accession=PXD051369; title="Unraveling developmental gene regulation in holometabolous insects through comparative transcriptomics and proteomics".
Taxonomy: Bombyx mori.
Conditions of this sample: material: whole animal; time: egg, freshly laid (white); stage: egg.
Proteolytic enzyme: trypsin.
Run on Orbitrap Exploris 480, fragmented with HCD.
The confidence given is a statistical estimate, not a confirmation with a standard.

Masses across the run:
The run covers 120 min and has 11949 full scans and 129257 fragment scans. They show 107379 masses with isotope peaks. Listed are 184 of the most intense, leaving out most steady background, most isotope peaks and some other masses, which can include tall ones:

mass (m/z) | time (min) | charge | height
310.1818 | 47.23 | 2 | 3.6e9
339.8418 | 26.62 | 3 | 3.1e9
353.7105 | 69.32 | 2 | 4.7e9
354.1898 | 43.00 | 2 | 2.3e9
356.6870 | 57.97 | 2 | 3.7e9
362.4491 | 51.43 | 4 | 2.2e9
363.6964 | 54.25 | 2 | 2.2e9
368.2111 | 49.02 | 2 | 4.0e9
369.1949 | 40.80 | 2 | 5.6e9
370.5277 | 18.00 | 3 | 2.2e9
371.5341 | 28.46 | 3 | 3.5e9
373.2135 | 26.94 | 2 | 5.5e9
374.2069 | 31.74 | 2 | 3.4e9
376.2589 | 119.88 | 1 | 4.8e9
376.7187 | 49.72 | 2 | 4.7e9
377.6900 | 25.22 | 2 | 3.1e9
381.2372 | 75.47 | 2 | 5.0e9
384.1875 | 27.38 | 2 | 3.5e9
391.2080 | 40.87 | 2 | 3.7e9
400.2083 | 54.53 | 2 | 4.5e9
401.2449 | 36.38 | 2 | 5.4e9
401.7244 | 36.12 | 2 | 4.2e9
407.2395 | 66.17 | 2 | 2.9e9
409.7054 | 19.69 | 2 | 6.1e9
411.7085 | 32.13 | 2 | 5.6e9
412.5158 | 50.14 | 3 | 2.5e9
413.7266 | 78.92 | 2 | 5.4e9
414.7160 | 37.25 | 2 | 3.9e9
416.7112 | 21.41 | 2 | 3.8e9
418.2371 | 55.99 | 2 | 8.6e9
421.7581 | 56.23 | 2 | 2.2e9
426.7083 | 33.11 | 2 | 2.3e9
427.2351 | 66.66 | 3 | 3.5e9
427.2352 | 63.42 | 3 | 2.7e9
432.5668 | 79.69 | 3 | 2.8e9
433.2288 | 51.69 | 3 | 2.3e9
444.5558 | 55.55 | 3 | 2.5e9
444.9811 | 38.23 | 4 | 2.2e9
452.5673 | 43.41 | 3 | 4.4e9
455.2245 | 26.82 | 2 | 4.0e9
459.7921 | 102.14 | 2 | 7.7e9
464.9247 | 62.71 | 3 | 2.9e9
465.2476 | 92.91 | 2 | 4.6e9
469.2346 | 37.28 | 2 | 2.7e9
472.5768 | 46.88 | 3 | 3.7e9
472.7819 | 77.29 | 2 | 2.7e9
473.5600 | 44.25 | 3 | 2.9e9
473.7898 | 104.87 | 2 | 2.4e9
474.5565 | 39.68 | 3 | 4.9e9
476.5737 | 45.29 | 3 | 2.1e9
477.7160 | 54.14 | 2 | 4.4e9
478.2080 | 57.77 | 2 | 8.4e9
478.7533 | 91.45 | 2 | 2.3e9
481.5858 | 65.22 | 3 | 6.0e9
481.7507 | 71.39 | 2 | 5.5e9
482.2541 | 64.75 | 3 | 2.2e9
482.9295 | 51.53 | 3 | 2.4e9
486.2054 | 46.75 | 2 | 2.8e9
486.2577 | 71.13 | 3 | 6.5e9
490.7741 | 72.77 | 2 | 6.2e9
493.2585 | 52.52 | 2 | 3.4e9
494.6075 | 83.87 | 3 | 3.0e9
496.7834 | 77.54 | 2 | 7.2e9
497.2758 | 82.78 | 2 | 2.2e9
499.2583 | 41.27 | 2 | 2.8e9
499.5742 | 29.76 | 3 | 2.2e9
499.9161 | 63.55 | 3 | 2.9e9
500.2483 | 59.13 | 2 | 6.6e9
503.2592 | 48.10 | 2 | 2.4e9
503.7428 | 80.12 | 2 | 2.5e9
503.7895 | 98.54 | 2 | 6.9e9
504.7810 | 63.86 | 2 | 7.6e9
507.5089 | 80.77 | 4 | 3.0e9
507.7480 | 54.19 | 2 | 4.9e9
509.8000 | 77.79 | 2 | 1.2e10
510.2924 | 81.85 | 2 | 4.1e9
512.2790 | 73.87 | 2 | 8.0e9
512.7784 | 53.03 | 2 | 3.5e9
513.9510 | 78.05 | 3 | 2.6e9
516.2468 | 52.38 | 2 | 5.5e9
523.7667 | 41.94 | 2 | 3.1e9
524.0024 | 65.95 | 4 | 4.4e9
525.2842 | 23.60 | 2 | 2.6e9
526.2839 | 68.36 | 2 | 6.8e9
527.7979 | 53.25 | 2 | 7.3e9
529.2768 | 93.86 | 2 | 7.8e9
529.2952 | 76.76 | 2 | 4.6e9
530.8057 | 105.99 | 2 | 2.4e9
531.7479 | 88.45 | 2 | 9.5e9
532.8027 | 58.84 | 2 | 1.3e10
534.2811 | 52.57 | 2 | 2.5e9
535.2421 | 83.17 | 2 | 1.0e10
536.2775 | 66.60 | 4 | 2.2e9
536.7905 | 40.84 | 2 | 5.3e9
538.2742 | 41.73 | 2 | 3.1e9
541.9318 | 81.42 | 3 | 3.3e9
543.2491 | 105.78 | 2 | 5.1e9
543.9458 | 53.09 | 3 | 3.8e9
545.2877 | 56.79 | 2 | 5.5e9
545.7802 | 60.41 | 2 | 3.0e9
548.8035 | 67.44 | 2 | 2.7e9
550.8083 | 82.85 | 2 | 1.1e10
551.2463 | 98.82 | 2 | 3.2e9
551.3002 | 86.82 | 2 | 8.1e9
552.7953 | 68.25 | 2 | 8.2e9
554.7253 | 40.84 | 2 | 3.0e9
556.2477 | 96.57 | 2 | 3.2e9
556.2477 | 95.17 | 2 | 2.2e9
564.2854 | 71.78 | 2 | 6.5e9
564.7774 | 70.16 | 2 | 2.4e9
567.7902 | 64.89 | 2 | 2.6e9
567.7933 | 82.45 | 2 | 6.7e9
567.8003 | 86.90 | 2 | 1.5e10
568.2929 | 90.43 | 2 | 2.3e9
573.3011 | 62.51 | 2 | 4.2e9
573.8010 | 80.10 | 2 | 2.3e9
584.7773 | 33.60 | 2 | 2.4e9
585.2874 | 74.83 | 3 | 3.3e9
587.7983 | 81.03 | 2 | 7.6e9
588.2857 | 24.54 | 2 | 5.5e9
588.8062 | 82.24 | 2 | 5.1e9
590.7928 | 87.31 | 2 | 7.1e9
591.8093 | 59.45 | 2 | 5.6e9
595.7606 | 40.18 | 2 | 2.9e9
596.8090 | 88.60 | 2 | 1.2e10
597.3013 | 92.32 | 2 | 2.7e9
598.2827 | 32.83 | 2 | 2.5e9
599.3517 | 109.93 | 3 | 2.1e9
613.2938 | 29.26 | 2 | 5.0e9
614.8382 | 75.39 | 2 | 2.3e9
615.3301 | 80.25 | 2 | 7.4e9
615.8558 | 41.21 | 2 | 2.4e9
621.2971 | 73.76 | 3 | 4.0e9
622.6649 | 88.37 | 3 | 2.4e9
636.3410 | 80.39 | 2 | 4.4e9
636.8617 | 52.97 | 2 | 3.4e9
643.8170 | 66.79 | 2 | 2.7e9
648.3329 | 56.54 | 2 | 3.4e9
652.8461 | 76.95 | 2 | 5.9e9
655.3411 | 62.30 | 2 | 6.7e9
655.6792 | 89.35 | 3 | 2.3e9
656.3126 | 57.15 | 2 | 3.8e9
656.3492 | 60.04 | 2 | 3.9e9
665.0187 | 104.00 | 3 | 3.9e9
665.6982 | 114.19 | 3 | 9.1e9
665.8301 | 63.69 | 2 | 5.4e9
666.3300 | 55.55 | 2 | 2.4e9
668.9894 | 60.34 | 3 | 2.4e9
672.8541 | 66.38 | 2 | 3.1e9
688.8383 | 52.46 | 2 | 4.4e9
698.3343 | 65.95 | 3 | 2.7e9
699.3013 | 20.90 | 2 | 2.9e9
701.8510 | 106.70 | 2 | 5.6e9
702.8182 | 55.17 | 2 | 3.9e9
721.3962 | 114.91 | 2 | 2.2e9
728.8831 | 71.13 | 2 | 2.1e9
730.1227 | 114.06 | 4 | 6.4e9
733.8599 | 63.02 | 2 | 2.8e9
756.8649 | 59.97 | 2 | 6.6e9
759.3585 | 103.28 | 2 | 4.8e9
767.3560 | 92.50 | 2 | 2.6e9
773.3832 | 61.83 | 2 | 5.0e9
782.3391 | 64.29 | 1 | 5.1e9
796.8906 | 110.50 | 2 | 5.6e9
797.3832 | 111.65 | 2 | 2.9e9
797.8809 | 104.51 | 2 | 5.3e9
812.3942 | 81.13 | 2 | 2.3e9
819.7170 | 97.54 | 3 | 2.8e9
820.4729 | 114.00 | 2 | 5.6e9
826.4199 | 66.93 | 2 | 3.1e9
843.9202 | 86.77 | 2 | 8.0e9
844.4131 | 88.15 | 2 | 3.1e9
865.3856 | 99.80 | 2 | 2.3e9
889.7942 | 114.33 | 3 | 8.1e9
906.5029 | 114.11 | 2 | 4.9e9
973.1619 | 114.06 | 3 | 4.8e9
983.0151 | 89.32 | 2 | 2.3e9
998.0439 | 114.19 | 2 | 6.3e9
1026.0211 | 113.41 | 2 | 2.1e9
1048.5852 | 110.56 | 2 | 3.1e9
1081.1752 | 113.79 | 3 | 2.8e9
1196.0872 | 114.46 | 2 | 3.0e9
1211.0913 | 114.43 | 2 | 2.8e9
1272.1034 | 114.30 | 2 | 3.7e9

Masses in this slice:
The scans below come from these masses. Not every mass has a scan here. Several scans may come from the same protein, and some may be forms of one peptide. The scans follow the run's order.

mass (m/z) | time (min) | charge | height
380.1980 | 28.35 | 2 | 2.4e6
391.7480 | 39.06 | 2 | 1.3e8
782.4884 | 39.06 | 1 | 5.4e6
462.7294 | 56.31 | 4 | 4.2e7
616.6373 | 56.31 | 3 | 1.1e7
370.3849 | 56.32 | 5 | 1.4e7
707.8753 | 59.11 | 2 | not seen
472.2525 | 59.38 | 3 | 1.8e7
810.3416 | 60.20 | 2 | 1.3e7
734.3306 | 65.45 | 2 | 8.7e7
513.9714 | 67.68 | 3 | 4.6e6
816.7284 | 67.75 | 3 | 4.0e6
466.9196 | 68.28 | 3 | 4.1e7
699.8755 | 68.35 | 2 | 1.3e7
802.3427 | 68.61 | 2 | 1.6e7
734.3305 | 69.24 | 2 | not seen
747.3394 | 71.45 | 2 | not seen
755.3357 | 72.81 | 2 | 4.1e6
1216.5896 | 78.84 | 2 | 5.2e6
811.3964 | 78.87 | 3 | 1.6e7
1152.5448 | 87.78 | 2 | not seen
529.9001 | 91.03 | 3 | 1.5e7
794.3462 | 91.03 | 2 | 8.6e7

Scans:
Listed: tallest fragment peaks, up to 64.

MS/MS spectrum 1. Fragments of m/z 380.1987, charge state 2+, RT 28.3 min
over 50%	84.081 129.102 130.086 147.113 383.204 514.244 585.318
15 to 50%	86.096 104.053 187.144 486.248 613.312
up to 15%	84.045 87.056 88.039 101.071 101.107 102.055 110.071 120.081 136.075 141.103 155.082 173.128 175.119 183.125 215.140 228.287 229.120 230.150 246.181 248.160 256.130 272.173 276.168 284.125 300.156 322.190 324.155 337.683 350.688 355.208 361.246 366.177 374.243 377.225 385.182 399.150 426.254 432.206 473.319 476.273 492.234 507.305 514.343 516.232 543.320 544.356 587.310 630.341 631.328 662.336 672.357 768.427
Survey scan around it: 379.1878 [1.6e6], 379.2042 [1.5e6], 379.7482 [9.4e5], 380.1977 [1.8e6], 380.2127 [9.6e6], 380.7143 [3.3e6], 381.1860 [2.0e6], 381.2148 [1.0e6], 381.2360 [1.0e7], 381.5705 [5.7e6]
Interpreted peaks:
147.113: y1
248.160: y2
361.246: y3
476.273: y4
672.357: y6
284.125: b3
399.150: b4
129.102: y1-H2O
130.086: y1-NH3
230.150: y2-H2O
256.130: a3
84.081: imm K-NH3
86.096: imm L/I
88.039: imm D
101.107: imm K
Interpretation: SN(-nh3)VDITK, likely, 70%; or anything else, unlikely, 30%
Source protein: Gephyrin (BmGphn, A0A2Z6BY24), if the peptide is right

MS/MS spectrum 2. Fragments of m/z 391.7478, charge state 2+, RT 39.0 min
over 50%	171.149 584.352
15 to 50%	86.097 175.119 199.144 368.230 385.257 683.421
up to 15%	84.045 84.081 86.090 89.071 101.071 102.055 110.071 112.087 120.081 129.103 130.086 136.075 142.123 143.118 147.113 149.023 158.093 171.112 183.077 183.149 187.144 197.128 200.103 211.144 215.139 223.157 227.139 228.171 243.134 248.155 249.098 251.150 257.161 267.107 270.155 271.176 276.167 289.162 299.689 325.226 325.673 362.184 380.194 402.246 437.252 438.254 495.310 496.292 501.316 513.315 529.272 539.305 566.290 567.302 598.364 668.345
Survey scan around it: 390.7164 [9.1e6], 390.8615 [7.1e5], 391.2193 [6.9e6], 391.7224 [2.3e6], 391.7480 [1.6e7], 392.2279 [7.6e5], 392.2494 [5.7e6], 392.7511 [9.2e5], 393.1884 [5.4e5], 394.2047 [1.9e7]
Interpreted peaks:
175.119: y1
385.257: y3
513.315: y4
257.161: y4^2+
584.352: y5
683.421: y6
199.144: b2
158.093: y1-NH3
271.176: y2-NH3
368.230: y3-NH3
496.292: y4-NH3
171.149: a2
143.118: internal VA-CO
171.112: internal VA
183.149: internal PL-CO
200.103: internal AQ
211.144: internal PL
84.045: imm Q-NH3
86.097: imm L/I
101.071: imm Q
112.087: imm R-NH3
Interpretation: VVAQPLR, confident, 99%
Source protein: Gephyrin (BmGphn, A0A2Z6BY24)

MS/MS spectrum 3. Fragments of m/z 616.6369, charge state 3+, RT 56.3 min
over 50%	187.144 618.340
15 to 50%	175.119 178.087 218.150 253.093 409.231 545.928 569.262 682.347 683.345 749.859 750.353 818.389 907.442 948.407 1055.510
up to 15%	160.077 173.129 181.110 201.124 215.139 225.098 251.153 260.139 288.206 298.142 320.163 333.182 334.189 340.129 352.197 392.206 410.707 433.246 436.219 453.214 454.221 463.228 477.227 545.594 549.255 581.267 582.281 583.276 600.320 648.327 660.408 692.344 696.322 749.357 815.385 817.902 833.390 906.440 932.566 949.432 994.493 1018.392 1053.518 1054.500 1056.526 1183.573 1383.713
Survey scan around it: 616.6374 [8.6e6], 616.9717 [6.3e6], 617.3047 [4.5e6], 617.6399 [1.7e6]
Interpreted peaks:
175.119: y1
409.231: y3
569.262: y4
682.347: y5
906.440: y7
215.139: b2
352.197: b3
392.206: y3-NH3
582.281: y9-H2O^2+
334.189: b3-H2O
463.228: b8-NH3^2+
187.144: a2
340.129: internal HDS
Interpretation: TIHDSLQFSHLC(cam)PHR, confident, 99%
Source protein: Gephyrin (BmGphn, A0A2Z6BY24)

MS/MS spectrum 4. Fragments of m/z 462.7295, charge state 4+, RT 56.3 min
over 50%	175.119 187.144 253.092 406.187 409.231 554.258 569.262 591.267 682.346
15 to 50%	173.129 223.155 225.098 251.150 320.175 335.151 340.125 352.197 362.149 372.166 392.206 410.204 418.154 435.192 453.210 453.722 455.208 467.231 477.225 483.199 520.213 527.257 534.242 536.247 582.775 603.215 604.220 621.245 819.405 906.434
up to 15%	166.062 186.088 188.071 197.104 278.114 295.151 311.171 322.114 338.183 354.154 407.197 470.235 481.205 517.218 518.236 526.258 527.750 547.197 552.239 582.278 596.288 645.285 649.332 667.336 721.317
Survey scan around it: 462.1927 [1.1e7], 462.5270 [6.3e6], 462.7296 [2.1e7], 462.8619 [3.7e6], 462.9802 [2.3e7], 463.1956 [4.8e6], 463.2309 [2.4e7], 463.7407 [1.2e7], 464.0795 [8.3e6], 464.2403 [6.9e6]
The same neutral mass as scan 3, in a different charge state and at about the same time. The peaks in common include that scan's b3, y1, y3, y4, y5 and y7.
Interpreted peaks:
175.119: y1
409.231: y3
569.262: y4
682.346: y5
819.405: y6
410.204: y6^2+
906.434: y7
453.722: y7^2+
527.257: y8^2+
352.197: b3
554.258: b5
667.336: b6
295.151: y2-NH3
392.206: y3-NH3
552.239: y4-NH3
582.278: y9-H2O^2+
582.775: y9-NH3^2+
536.247: b5-H2O
649.332: b6-H2O
187.144: a2
197.104: internal SH-CO
223.155: internal IH-CO
225.098: internal SH
251.150: internal IH
253.092: internal HD
322.114: internal HDS-H2O
338.183: internal SHL
340.125: internal HDS
354.154: internal FSH-H2O
372.166: internal FSH
453.210: internal IHDS
Interpretation: TIHDSLQFSHLC(cam)PHR, confident, 99%
Source protein: Gephyrin (BmGphn, A0A2Z6BY24)

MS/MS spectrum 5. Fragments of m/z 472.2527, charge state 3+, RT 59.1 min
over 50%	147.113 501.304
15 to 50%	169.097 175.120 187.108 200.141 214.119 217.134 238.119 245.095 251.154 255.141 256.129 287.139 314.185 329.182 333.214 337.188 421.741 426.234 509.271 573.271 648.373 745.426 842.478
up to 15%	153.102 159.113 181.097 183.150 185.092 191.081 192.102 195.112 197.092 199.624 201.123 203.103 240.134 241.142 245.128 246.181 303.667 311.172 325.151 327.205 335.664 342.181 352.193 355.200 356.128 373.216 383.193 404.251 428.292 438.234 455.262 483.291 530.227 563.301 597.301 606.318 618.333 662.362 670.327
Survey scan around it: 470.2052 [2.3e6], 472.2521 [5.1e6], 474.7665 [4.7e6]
Interpreted peaks:
147.113: y1
246.181: y2
333.214: y3
404.251: y4
501.304: y5
251.154: y5^2+
648.373: y6
745.426: y7
373.216: y7^2+
842.478: y8
421.741: y8^2+
200.141: b2
329.182: b3
426.234: b4
573.271: b5
287.139: b5^2+
670.327: b6
335.664: b6^2+
483.291: y5-H2O
311.172: b3-H2O
509.271: b5-CH4SO
159.113: internal SV-CO
169.097: internal PA
187.108: internal SV
195.112: internal PP
217.134: internal PF-CO
238.119: internal PAS-H2O
245.095: internal PM(ox)
245.128: internal PF
256.129: internal PAS
337.188: internal KEP-H2O
342.181: internal PPF
355.200: internal KEP
597.301: internal PPFPAS
Interpretation: AKEPM(ox)PPFPASVK, confident, 99%
Source protein: Gephyrin (BmGphn, A0A2Z6BY24)

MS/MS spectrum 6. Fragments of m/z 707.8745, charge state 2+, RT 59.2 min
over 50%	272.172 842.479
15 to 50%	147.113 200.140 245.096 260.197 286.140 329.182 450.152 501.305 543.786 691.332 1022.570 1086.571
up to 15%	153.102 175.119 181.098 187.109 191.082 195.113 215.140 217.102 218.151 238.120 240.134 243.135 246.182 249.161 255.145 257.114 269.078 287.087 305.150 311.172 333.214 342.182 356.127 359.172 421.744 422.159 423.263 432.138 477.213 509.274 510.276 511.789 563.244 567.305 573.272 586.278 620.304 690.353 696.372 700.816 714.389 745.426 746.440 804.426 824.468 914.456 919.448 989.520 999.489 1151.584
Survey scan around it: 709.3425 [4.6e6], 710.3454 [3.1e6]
The same neutral mass as scan 5, at another charge and at about the same time. Shared peaks include that scan's b5, y1, y2, y3, y5, y7, y8 and y8^2+.
Interpreted peaks:
147.113: y1
246.182: y2
333.214: y3
501.305: y5
745.426: y7
842.479: y8
421.744: y8^2+
989.520: y9
1086.571: y10
543.786: y10^2+
200.140: b2
329.182: b3
573.272: b5
914.456: b8
824.468: y8-H2O
1022.570: y10-CH4SO
511.789: y10-CH4SO^2+
311.172: b3-H2O
509.274: b5-CH4SO
342.182: internal PPF
510.276: internal PPFPA
Interpretation: AKEPM(ox)PPFPASVK, confident, 99%
Source protein: Gephyrin (BmGphn, A0A2Z6BY24)

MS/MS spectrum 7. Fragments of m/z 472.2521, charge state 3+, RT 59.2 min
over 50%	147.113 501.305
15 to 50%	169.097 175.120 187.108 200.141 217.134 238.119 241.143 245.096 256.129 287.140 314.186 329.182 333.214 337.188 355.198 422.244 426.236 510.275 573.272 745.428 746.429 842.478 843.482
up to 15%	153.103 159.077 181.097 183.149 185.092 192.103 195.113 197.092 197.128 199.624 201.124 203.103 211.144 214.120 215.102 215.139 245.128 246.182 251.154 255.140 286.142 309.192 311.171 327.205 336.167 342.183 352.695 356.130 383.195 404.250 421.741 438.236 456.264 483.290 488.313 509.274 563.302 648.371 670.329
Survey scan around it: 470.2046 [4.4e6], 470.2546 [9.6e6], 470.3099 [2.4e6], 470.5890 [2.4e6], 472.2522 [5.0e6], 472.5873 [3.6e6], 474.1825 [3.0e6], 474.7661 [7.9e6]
Same neutral mass as scan 6, in a different charge state and at about the same time. Recurring here: scan 6's b5, y1, y2, y3, y5, y7, y8 and y8^2+.
Interpreted peaks:
147.113: y1
246.182: y2
333.214: y3
404.250: y4
501.305: y5
251.154: y5^2+
648.371: y6
745.428: y7
842.478: y8
421.741: y8^2+
200.141: b2
329.182: b3
426.236: b4
573.272: b5
287.140: b5^2+
670.329: b6
483.290: y5-H2O
311.171: b3-H2O
509.274: b5-CH4SO
238.119: internal PAS-H2O
256.129: internal PAS
337.188: internal KEP-H2O
342.183: internal PPF
355.198: internal KEP
510.275: internal PPFPA
Interpretation: AKEPM(ox)PPFPASVK, confident, 99%
Source protein: Gephyrin (BmGphn, A0A2Z6BY24)

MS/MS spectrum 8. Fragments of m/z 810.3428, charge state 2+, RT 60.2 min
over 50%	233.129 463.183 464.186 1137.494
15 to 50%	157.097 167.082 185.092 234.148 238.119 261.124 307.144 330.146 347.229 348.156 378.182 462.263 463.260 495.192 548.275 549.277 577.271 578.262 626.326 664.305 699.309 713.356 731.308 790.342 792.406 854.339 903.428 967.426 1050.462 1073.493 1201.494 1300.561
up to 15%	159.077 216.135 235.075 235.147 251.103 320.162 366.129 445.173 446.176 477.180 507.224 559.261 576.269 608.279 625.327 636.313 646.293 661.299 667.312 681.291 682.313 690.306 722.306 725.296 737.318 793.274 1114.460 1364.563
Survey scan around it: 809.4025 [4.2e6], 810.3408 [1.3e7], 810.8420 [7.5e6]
Interpreted peaks:
307.144: y2
378.182: y3
507.224: y4
578.262: y5
725.296: y6
854.339: y7
967.426: y8
1114.460: y9
1201.494: y10
1364.563: y11
731.308: y12^2+
159.077: b2
661.299: y6-CH4SO
790.342: y7-CH4SO
903.428: y8-CH4SO
1050.462: y9-CH4SO
1137.494: y10-CH4SO
1300.561: y11-CH4SO
699.309: y12-CH4SO^2+
722.306: y12-H2O^2+
238.119: b3-H2O
330.146: internal SPY-H2O
348.156: internal SPY
495.192: internal PYSM(ox)
608.279: internal PYSM(ox)I
737.318: internal PYSM(ox)IE
Interpretation: ASPYSM(ox)IEM(ox)AEAC(cam)K, confident, 99%
Source protein: Gephyrin (BmGphn, A0A2Z6BY24)

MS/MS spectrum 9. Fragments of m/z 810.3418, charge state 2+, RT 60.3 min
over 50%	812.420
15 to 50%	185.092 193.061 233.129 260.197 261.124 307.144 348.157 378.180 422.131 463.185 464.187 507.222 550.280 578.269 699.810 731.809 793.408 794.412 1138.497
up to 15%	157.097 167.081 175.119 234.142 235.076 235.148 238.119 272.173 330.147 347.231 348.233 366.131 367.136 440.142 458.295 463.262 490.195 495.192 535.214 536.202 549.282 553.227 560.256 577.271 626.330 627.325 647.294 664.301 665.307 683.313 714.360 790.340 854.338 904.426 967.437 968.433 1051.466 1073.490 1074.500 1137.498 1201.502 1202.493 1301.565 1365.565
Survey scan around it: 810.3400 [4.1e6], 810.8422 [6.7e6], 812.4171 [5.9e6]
The same precursor as scan 8 and at about the same time. Recurring here: that scan's y2, y3, y4, y5, y7, y8 and y10.
Interpreted peaks:
307.144: y2
378.180: y3
507.222: y4
578.269: y5
854.338: y7
967.437: y8
1201.502: y10
490.195: y4-NH3
560.256: y5-H2O
790.340: y7-CH4SO
1137.498: y10-CH4SO
238.119: b3-H2O
Interpretation: ASPYSM(ox)IEM(ox)AEAC(cam)K, probable, 90%
Source protein: Gephyrin (BmGphn, A0A2Z6BY24)

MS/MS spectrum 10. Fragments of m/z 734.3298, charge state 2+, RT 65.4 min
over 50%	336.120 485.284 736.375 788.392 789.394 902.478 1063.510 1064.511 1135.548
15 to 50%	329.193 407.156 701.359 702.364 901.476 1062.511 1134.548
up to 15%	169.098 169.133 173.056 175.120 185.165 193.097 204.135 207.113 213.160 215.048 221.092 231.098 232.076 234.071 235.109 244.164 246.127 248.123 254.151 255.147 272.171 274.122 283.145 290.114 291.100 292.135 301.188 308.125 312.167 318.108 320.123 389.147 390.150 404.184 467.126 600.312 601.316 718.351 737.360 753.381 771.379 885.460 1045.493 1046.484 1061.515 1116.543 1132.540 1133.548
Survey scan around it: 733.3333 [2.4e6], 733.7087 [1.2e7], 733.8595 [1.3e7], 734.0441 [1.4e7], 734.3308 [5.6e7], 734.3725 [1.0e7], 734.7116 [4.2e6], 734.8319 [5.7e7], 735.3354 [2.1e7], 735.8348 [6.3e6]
Interpreted peaks:
175.120: y1
272.171: y2
329.193: y3
485.284: y5
600.312: y6
701.359: y7
788.392: y8
901.476: y9
1061.515: y10
1132.540: y11
173.056: b2
336.120: b3
407.156: b4
255.147: y2-NH3
312.167: y3-NH3
318.108: b3-H2O
389.147: b4-H2O
308.125: a3
254.151: internal VGP
Interpretation: DGYAC(cam)LSTDGVGPR, confident, 99%
Source protein: Gephyrin (BmGphn, A0A2Z6BY24)

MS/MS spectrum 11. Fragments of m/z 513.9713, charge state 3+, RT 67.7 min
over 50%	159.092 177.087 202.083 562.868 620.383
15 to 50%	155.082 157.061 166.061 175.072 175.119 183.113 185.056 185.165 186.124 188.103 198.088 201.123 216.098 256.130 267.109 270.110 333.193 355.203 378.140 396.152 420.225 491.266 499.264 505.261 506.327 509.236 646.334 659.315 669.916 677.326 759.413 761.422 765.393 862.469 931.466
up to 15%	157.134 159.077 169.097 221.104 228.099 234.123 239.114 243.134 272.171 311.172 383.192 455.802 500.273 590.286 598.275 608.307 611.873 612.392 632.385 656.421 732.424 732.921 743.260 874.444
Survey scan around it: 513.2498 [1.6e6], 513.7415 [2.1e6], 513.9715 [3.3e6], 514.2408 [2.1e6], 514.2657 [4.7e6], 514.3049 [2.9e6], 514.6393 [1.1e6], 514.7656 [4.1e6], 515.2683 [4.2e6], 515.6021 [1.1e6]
Interpreted peaks:
175.119: y1
272.171: y2
612.392: y5
455.802: y7^2+
506.327: y8^2+
562.868: y9^2+
620.383: y10^2+
669.916: y11^2+
202.083: b2
500.273: b9^2+
611.873: y10-NH3^2+
185.056: b2-NH3
Interpretation: SNVDITK(cam)IALRPR, likely, 70%; or anything else, unlikely, 30%
Source protein: Gephyrin (BmGphn, A0A2Z6BY24), if the peptide is right

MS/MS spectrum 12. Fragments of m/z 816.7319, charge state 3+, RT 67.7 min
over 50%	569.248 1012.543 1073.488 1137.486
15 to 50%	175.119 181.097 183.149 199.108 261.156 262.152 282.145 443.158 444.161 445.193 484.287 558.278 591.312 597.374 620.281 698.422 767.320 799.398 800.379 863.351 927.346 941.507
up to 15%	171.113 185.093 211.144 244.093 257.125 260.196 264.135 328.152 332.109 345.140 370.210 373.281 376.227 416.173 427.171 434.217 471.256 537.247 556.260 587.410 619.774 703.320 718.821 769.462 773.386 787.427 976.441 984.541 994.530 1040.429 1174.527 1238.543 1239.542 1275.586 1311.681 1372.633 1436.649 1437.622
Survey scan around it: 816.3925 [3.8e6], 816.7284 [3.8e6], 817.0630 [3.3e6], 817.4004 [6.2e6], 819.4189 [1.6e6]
Interpreted peaks:
175.119: y1
434.217: y3
620.281: y5
767.320: y6
927.346: y7
1040.429: y8
1137.486: y9
569.248: y9^2+
1238.543: y10
619.774: y10^2+
1436.649: y12
718.821: y12^2+
484.287: b5
597.374: b6
698.422: b7
769.462: b8
941.507: b10
471.256: b10^2+
1012.543: b11
1311.681: b14
703.320: y6-CH4SO
863.351: y7-CH4SO
976.441: y8-CH4SO
1073.488: y9-CH4SO
537.247: y9-CH4SO^2+
1275.586: y11-CH4SO
1372.633: y12-CH4SO
211.144: b2-NH3
376.227: b8-H2O^2+
994.530: b11-H2O
171.113: internal PT-CO
181.097: internal PT-H2O
199.108: internal PT
244.093: internal AGD
257.125: internal NAA
345.140: internal TAGD
370.210: internal NAAI
1239.542: y10 iso1
Interpretation: KVNAAITAGDAPTTPLC(cam)M(ox)GEC(cam)VR, confident, 99%
Source protein: Gephyrin (BmGphn, A0A2Z6BY24)

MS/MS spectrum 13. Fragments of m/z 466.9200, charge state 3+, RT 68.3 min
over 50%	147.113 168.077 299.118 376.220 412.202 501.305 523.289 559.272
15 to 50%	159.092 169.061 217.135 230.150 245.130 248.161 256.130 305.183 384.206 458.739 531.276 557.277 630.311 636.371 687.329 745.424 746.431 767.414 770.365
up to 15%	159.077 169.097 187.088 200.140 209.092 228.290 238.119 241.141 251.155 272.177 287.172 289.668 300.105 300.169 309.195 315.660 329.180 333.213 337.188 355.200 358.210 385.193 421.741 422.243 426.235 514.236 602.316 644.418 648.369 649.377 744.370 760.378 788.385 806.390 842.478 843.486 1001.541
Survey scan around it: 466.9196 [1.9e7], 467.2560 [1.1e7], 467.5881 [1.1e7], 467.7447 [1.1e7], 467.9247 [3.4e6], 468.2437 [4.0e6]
Compared with scan 6, the neutral mass is about 16.00 Da lighter. Shared peaks include scan 6's b2, b3, y1, y3, y5, y7, y8 and y8^2+. Shifted by that mass: scan 6's b5 to 557.277.
Interpreted peaks:
147.113: y1
333.213: y3
501.305: y5
251.155: y5^2+
648.369: y6
745.424: y7
842.478: y8
421.741: y8^2+
200.140: b2
329.180: b3
426.235: b4
557.277: b5
Interpretation: AKEPMPPFPASVK, confident, 99%
Source protein: Gephyrin (BmGphn, A0A2Z6BY24)

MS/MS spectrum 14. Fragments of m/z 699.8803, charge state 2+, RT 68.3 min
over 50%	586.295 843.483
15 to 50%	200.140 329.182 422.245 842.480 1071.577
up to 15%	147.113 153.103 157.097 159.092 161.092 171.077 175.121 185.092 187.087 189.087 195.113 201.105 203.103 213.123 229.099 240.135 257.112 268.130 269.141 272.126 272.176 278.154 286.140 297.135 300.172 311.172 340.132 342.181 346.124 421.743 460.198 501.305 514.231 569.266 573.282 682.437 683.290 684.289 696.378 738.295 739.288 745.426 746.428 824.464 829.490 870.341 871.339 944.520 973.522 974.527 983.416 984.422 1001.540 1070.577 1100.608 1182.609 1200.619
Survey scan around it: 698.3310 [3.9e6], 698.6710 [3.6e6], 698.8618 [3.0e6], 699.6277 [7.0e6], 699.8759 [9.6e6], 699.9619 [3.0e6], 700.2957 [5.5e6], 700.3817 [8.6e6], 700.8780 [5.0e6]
Same neutral mass as scan 13, at another charge and at about the same time. Recurring here: that scan's b2, b3, y1, y5, y7, y8 and y8^2+.
Interpreted peaks:
147.113: y1
501.305: y5
745.426: y7
842.480: y8
421.743: y8^2+
973.522: y9
1070.577: y10
200.140: b2
329.182: b3
824.464: y8-H2O
311.172: b3-H2O
342.181: internal PPF
Interpretation: AKEPMPPFPASVK, probable, 90%
Source protein: Gephyrin (BmGphn, A0A2Z6BY24)

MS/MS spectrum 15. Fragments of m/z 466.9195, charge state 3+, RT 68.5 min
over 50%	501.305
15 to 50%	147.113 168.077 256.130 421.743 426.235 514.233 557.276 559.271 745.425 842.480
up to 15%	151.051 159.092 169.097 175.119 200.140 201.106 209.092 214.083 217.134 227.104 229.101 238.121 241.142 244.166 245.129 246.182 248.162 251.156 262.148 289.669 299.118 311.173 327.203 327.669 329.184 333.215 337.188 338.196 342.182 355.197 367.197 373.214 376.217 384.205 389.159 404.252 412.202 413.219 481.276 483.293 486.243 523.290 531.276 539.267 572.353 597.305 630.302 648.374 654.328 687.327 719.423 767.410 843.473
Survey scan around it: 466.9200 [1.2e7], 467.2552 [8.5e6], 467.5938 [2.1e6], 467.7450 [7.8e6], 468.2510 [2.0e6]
Same precursor as scan 13 and at about the same time. The peaks in common include that scan's y1, y3, y5, y5^2+, y6, y7, y8 and y8^2+.
Interpreted peaks:
147.113: y1
246.182: y2
333.215: y3
404.252: y4
501.305: y5
251.156: y5^2+
648.374: y6
745.425: y7
373.214: y7^2+
842.480: y8
421.743: y8^2+
200.140: b2
329.184: b3
426.235: b4
557.276: b5
654.328: b6
327.669: b6^2+
483.293: y5-H2O
311.173: b3-H2O
539.267: b5-H2O
169.097: internal PA
201.106: internal PM-CO
209.092: internal EP-H2O
217.134: internal PF-CO
227.104: internal EP
229.101: internal PM
238.121: internal PAS-H2O
245.129: internal PF
256.130: internal PAS
337.188: internal KEP-H2O
342.182: internal PPF
355.197: internal KEP
413.219: internal PFPA
486.243: internal KEPM
597.305: internal PPFPAS
Interpretation: AKEPMPPFPASVK, confident, 99%
Source protein: Gephyrin (BmGphn, A0A2Z6BY24)

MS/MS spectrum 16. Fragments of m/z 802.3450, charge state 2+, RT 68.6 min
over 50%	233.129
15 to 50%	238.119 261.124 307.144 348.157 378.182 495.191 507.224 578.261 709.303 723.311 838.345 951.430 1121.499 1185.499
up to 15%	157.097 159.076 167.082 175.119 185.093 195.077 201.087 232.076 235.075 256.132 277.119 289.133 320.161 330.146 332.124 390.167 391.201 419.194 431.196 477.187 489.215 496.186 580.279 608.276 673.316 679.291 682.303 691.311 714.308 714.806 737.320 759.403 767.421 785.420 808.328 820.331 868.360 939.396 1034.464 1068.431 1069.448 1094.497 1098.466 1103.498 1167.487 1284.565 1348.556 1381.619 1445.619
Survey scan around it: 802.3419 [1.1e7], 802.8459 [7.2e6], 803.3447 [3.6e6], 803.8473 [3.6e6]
Compared with scan 9, this peptide measures about 15.99 Da lighter. Recurring here: scan 9's y2, y3, y4 and y5. Shifted by that mass: that scan's y7 to 838.345, y8 to 951.430, y10 to 1185.499.
Interpreted peaks:
307.144: y2
378.182: y3
507.224: y4
578.261: y5
709.303: y6
838.345: y7
951.430: y8
1098.466: y9
1185.499: y10
1348.556: y11
1445.619: y12
723.311: y12^2+
159.076: b2
256.132: b3
419.194: b4
289.133: y2-H2O
489.215: y4-H2O
820.331: y7-H2O
1034.464: y9-CH4SO
1121.499: y10-CH4SO
1167.487: y10-H2O
1284.565: y11-CH4SO
1381.619: y12-CH4SO
691.311: y12-CH4SO^2+
714.308: y12-H2O^2+
238.119: b3-H2O
391.201: a4
157.097: internal SP-CO
167.082: internal SP-H2O
185.093: internal SP
201.087: internal AE
232.076: internal AC(cam)
233.129: internal PY-CO
235.075: internal SM(ox)
261.124: internal PY
330.146: internal SPY-H2O
348.157: internal SPY
390.167: internal M(ox)IE
495.191: internal PYSM(ox)
608.276: internal PYSM(ox)I
737.320: internal PYSM(ox)IE
714.806: y12-H2O^2+ iso1
Interpretation: ASPYSM(ox)IEMAEAC(cam)K, confident, 99%
Source protein: Gephyrin (BmGphn, A0A2Z6BY24)

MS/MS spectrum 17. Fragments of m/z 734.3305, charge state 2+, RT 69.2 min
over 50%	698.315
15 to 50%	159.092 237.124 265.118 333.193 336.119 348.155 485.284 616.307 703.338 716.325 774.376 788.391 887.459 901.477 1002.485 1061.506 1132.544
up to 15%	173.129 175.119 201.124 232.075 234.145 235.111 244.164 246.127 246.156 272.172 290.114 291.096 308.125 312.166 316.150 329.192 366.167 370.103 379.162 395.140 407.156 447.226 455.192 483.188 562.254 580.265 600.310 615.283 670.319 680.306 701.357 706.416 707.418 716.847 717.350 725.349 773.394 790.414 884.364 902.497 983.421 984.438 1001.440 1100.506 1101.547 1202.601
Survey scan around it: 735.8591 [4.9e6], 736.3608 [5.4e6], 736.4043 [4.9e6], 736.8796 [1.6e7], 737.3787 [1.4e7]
The same precursor as scan 10, but 4 min later. The peaks in common include scan 10's y3, y5, y6, y7, y8, y9, y10 and y11.
Interpreted peaks:
175.119: y1
272.172: y2
329.192: y3
485.284: y5
600.310: y6
701.357: y7
788.391: y8
901.477: y9
1061.506: y10
1132.544: y11
336.119: b3
407.156: b4
312.166: y3-NH3
308.125: a3
379.162: a4
395.140: internal YAC(cam)
Interpretation: DGYAC(cam)LSTDGVGPR, confident, 99%
Source protein: Gephyrin (BmGphn, A0A2Z6BY24)
Likely co-fragmented peptide: TYTVDIASPSGEAR [z=2] - y2 246.156, b2 265.118, b3 366.167, b5 580.265, y6 616.307, y7 703.338, y8 774.376, y9 887.459, y10 1002.485, y12 1202.601

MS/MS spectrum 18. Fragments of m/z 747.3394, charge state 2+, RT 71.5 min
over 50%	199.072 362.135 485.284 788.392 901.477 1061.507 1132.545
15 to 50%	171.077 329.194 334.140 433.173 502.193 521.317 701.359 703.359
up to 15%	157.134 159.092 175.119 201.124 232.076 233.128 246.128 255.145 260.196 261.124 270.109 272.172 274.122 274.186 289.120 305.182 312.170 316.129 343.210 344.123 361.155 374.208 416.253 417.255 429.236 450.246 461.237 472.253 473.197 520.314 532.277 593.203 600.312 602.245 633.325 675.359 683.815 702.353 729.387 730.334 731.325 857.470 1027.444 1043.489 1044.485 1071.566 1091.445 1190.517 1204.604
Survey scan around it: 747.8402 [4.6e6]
Relative to scan 17, this peptide measures about 26.02 Da heavier. Recurring here: scan 17's y3, y5, y6, y7, y8, y9, y10 and y11. Shifted by that mass: scan 17's b3 to 362.135, b4 to 433.173.
Interpreted peaks:
175.119: y1
272.172: y2
329.194: y3
485.284: y5
600.312: y6
701.359: y7
788.392: y8
901.477: y9
1061.507: y10
1132.545: y11
199.072: b2
362.135: b3
433.173: b4
593.203: b5
255.145: y2-NH3
312.170: y3-NH3
1043.489: y10-H2O
1044.485: y10-NH3
344.123: b3-H2O
171.077: a2
334.140: a3
201.124: internal LS
232.076: internal AC(cam)
246.128: internal C(cam)L-CO
274.122: internal C(cam)L
361.155: internal C(cam)LS
Interpretation: (+26)-DGYAC(cam)LSTDGVGPR, probable, 90%
Source protein: Gephyrin (BmGphn, A0A2Z6BY24)

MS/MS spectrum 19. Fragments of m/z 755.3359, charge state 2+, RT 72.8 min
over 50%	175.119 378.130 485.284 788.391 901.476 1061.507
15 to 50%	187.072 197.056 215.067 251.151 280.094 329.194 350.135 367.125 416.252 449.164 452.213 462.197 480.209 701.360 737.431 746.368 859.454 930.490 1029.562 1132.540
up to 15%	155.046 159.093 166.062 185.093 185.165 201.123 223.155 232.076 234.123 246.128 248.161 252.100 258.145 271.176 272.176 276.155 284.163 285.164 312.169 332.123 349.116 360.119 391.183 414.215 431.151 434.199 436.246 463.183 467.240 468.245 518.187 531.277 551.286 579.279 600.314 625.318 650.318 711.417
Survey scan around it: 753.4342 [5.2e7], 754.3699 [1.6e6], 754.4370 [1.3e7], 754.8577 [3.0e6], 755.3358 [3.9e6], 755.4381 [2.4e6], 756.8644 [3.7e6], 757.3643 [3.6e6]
Relative to scan 17, the neutral mass is about 42.01 Da heavier. The peaks in common include that scan's y3, y5, y6, y7, y8, y9, y10 and y11. Shifted by that mass: that scan's b3 to 378.130, b4 to 449.164.
Interpreted peaks:
175.119: y1
329.194: y3
485.284: y5
600.314: y6
701.360: y7
788.391: y8
901.476: y9
1061.507: y10
1132.540: y11
215.067: b2
378.130: b3
449.164: b4
312.169: y3-NH3
197.056: b2-H2O
360.119: b3-H2O
187.072: a2
350.135: a3
201.123: internal LS
232.076: internal AC(cam)
Interpretation: (ac)-DGYAC(cam)LSTDGVGPR, likely, 80%; or anything else, unlikely, 20%
Source protein: Gephyrin (BmGphn, A0A2Z6BY24), if the peptide is right

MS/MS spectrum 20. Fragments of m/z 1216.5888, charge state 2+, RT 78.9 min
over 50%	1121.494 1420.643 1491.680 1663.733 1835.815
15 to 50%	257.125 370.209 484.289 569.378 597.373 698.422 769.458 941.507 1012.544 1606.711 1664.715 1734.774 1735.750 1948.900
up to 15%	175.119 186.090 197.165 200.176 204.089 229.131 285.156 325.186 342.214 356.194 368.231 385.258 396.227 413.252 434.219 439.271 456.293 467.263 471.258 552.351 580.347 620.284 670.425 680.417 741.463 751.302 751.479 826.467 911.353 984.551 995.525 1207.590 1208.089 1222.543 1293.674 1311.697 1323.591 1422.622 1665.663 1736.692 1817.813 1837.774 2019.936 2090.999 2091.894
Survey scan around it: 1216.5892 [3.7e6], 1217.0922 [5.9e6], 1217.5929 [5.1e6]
Against scan 12, the neutral mass is about 16.01 Da lighter. Shared peaks include that scan's b7, b8, b10, b11, b14, y1, y3 and y5. Shifted by that mass: scan 12's y7 to 911.353, y9 to 1121.494, y10 to 1222.543, y12 to 1420.643.
Interpreted peaks:
175.119: y1
434.219: y3
620.284: y5
911.353: y7
1121.494: y9
1222.543: y10
1323.591: y11
1420.643: y12
1491.680: y13
1606.711: y14
1663.733: y15
1734.774: y16
1835.815: y17
1948.900: y18
2019.936: y19
342.214: b3
413.252: b4
484.289: b5
597.373: b6
698.422: b7
769.458: b8
941.507: b10
1012.544: b11
1311.697: b14
1817.813: y17-H2O
325.186: b3-NH3
396.227: b4-NH3
467.263: b5-NH3
580.347: b6-NH3
680.417: b7-H2O
995.525: b11-NH3
1293.674: b14-H2O
200.176: a2
385.258: a4
456.293: a5
569.378: a6
670.425: a7
741.463: a8
984.551: a11
1207.590: p-H2O^2+
1208.089: p-NH3^2+
186.090: internal NA
257.125: internal NAA
285.156: internal VNA
356.194: internal VNAA
370.209: internal NAAI
Interpretation: KVNAAITAGDAPTTPLC(cam)MGEC(cam)VR, confident, 99%
Source protein: Gephyrin (BmGphn, A0A2Z6BY24)

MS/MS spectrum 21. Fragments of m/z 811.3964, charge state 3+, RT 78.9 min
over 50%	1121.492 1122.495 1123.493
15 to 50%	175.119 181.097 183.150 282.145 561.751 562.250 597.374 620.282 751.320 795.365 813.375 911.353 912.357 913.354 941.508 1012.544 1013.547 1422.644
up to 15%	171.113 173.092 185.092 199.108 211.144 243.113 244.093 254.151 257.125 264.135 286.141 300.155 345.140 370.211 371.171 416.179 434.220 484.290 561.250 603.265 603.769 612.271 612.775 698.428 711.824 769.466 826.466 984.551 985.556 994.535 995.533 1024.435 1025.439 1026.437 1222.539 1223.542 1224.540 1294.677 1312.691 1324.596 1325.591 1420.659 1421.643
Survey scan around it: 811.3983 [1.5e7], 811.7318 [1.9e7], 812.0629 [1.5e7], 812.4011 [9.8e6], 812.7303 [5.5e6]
Same neutral mass as scan 20, in a different charge state and at about the same time. The peaks in common include scan 20's b10, b11, y1, y3, y5, y7, y9 and y10.
Interpreted peaks:
175.119: y1
434.220: y3
620.282: y5
751.320: y6
911.353: y7
1024.435: y8
1121.492: y9
561.250: y9^2+
1222.539: y10
484.290: b5
597.374: b6
698.428: b7
769.466: b8
941.508: b10
1012.544: b11
211.144: b2-NH3
994.535: b11-H2O
1294.677: b14-NH3
984.551: a11
244.093: internal AGD
257.125: internal NAA
282.145: internal PTT-H2O
300.155: internal PTT
345.140: internal TAGD
370.211: internal NAAI
561.751: y9^2+ iso1
562.250: y9^2+ iso2
985.556: a11 iso1
Interpretation: KVNAAITAGDAPTTPLC(cam)MGEC(cam)VR, confident, 99%
Source protein: Gephyrin (BmGphn, A0A2Z6BY24)

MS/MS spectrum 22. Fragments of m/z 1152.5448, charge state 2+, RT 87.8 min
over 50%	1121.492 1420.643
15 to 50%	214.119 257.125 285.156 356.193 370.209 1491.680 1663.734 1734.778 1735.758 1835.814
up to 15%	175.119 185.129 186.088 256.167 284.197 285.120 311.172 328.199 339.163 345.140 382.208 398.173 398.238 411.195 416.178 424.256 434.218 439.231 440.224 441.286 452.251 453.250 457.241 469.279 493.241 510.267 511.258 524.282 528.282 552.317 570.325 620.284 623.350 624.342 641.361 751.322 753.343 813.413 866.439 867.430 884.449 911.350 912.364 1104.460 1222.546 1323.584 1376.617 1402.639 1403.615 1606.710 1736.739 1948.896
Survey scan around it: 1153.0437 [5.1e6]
Compared with scan 20, this peptide measures about 128.09 Da lighter. The peaks in common include scan 20's y11, y12, y13, y14, y15, y16, y17 and y18. Moved by the same mass: scan 20's b4 to 285.156 (b3 here), b5 to 356.193 (b4 here), b6 to 469.279 (b5 here), b7 to 570.325 (b6 here), b8 to 641.361 (b7 here).
Interpreted peaks:
175.119: y1
434.218: y3
620.284: y5
751.322: y6
911.350: y7
1121.492: y9
1222.546: y10
1323.584: y11
1420.643: y12
1491.680: y13
1606.710: y14
1663.734: y15
1734.778: y16
1835.814: y17
1948.896: y18
214.119: b2
285.156: b3
356.193: b4
469.279: b5
570.325: b6
641.361: b7
813.413: b9
884.449: b10
1104.460: y9-NH3
1402.639: y12-H2O
1403.615: y12-NH3
339.163: b4-NH3
452.251: b5-NH3
552.317: b6-H2O
623.350: b7-H2O
624.342: b7-NH3
866.439: b10-H2O
867.430: b10-NH3
328.199: a4
441.286: a5
185.129: internal AI
186.088: internal NA
256.167: internal AAI
257.125: internal NAA
345.140: internal TAGD
370.209: internal NAAI
Interpretation: VNAAITAGDAPTTPLC(cam)MGEC(cam)VR, confident, 99%
Source protein: Gephyrin (BmGphn, A0A2Z6BY24)

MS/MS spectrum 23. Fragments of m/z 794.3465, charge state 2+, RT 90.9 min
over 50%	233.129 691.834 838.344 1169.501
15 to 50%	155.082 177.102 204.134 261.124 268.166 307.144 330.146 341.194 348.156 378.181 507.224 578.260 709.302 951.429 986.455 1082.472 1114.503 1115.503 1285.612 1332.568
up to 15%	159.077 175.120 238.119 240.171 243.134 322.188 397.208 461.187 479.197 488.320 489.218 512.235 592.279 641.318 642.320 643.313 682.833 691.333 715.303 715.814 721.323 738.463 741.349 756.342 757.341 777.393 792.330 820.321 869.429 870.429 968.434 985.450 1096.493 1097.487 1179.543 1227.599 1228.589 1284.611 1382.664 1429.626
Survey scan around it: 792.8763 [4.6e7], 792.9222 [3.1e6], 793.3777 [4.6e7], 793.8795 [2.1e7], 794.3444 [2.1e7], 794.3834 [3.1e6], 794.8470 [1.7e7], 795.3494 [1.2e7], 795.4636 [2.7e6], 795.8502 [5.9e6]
Relative to scan 16, this peptide measures about 16.00 Da lighter. Shared peaks include that scan's b2, y2, y3, y4, y5, y6, y7 and y8. Shifted by that mass: scan 16's y9 to 1082.472, y10 to 1169.501, y11 to 1332.568, y12 to 1429.626.
Interpreted peaks:
307.144: y2
378.181: y3
507.224: y4
578.260: y5
709.302: y6
838.344: y7
951.429: y8
1082.472: y9
1169.501: y10
1332.568: y11
1429.626: y12
159.077: b2
489.218: y4-H2O
238.119: b3-H2O
330.146: internal SPY-H2O
348.156: internal SPY
479.197: internal PYSM
592.279: internal PYSMI
721.323: internal PYSMIE
Interpretation: ASPYSMIEMAEAC(cam)K, confident, 99%
Source protein: Gephyrin (BmGphn, A0A2Z6BY24)
Likely co-fragmented peptide: GFPGIEDLDNWHGK [z=2] - y2 204.134, y3 341.194, y5 641.318, y6 756.342, y7 869.429

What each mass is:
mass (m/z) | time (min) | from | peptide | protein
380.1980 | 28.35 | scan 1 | SN(-nh3)VDITK (uncertain) | BmGphn, if the peptide is right
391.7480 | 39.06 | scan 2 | VVAQPLR | BmGphn
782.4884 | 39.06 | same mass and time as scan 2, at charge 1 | VVAQPLR | BmGphn
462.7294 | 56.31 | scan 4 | TIHDSLQFSHLC(cam)PHR | BmGphn
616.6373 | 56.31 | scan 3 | TIHDSLQFSHLC(cam)PHR | BmGphn
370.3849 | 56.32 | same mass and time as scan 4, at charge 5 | TIHDSLQFSHLC(cam)PHR | BmGphn
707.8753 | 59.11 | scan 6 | AKEPM(ox)PPFPASVK | BmGphn
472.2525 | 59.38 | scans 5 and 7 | AKEPM(ox)PPFPASVK | BmGphn
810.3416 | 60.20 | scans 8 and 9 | ASPYSM(ox)IEM(ox)AEAC(cam)K | BmGphn
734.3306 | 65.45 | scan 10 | DGYAC(cam)LSTDGVGPR | BmGphn
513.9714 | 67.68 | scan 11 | SNVDITK(cam)IALRPR (uncertain) | BmGphn, if the peptide is right
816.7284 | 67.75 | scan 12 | KVNAAITAGDAPTTPLC(cam)M(ox)GEC(cam)VR | BmGphn
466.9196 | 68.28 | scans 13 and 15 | AKEPMPPFPASVK | BmGphn
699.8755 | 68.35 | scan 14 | AKEPMPPFPASVK | BmGphn
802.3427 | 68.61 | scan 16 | ASPYSM(ox)IEMAEAC(cam)K | BmGphn
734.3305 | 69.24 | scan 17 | DGYAC(cam)LSTDGVGPR | BmGphn
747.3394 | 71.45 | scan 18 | (+26)-DGYAC(cam)LSTDGVGPR | BmGphn
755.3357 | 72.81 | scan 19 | (ac)-DGYAC(cam)LSTDGVGPR (uncertain) | BmGphn, if the peptide is right
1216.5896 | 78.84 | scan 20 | KVNAAITAGDAPTTPLC(cam)MGEC(cam)VR | BmGphn
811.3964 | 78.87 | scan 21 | KVNAAITAGDAPTTPLC(cam)MGEC(cam)VR | BmGphn
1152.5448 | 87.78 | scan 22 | VNAAITAGDAPTTPLC(cam)MGEC(cam)VR | BmGphn
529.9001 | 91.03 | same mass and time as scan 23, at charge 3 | ASPYSMIEMAEAC(cam)K | BmGphn
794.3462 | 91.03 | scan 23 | ASPYSMIEMAEAC(cam)K | BmGphn

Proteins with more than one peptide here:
- Scans 2, 3, 4, 5, 6, 7, 8, 9, 10, 12, 13, 14, 15, 16, 17, 18, 20, 21, 22 and 23: 7 peptides of Gephyrin (BmGphn, A0A2Z6BY24). These scans cover residues 163-177, 191-204 and 229-285 of its 616 residues. Scans 1, 11 and 19 may belong here too.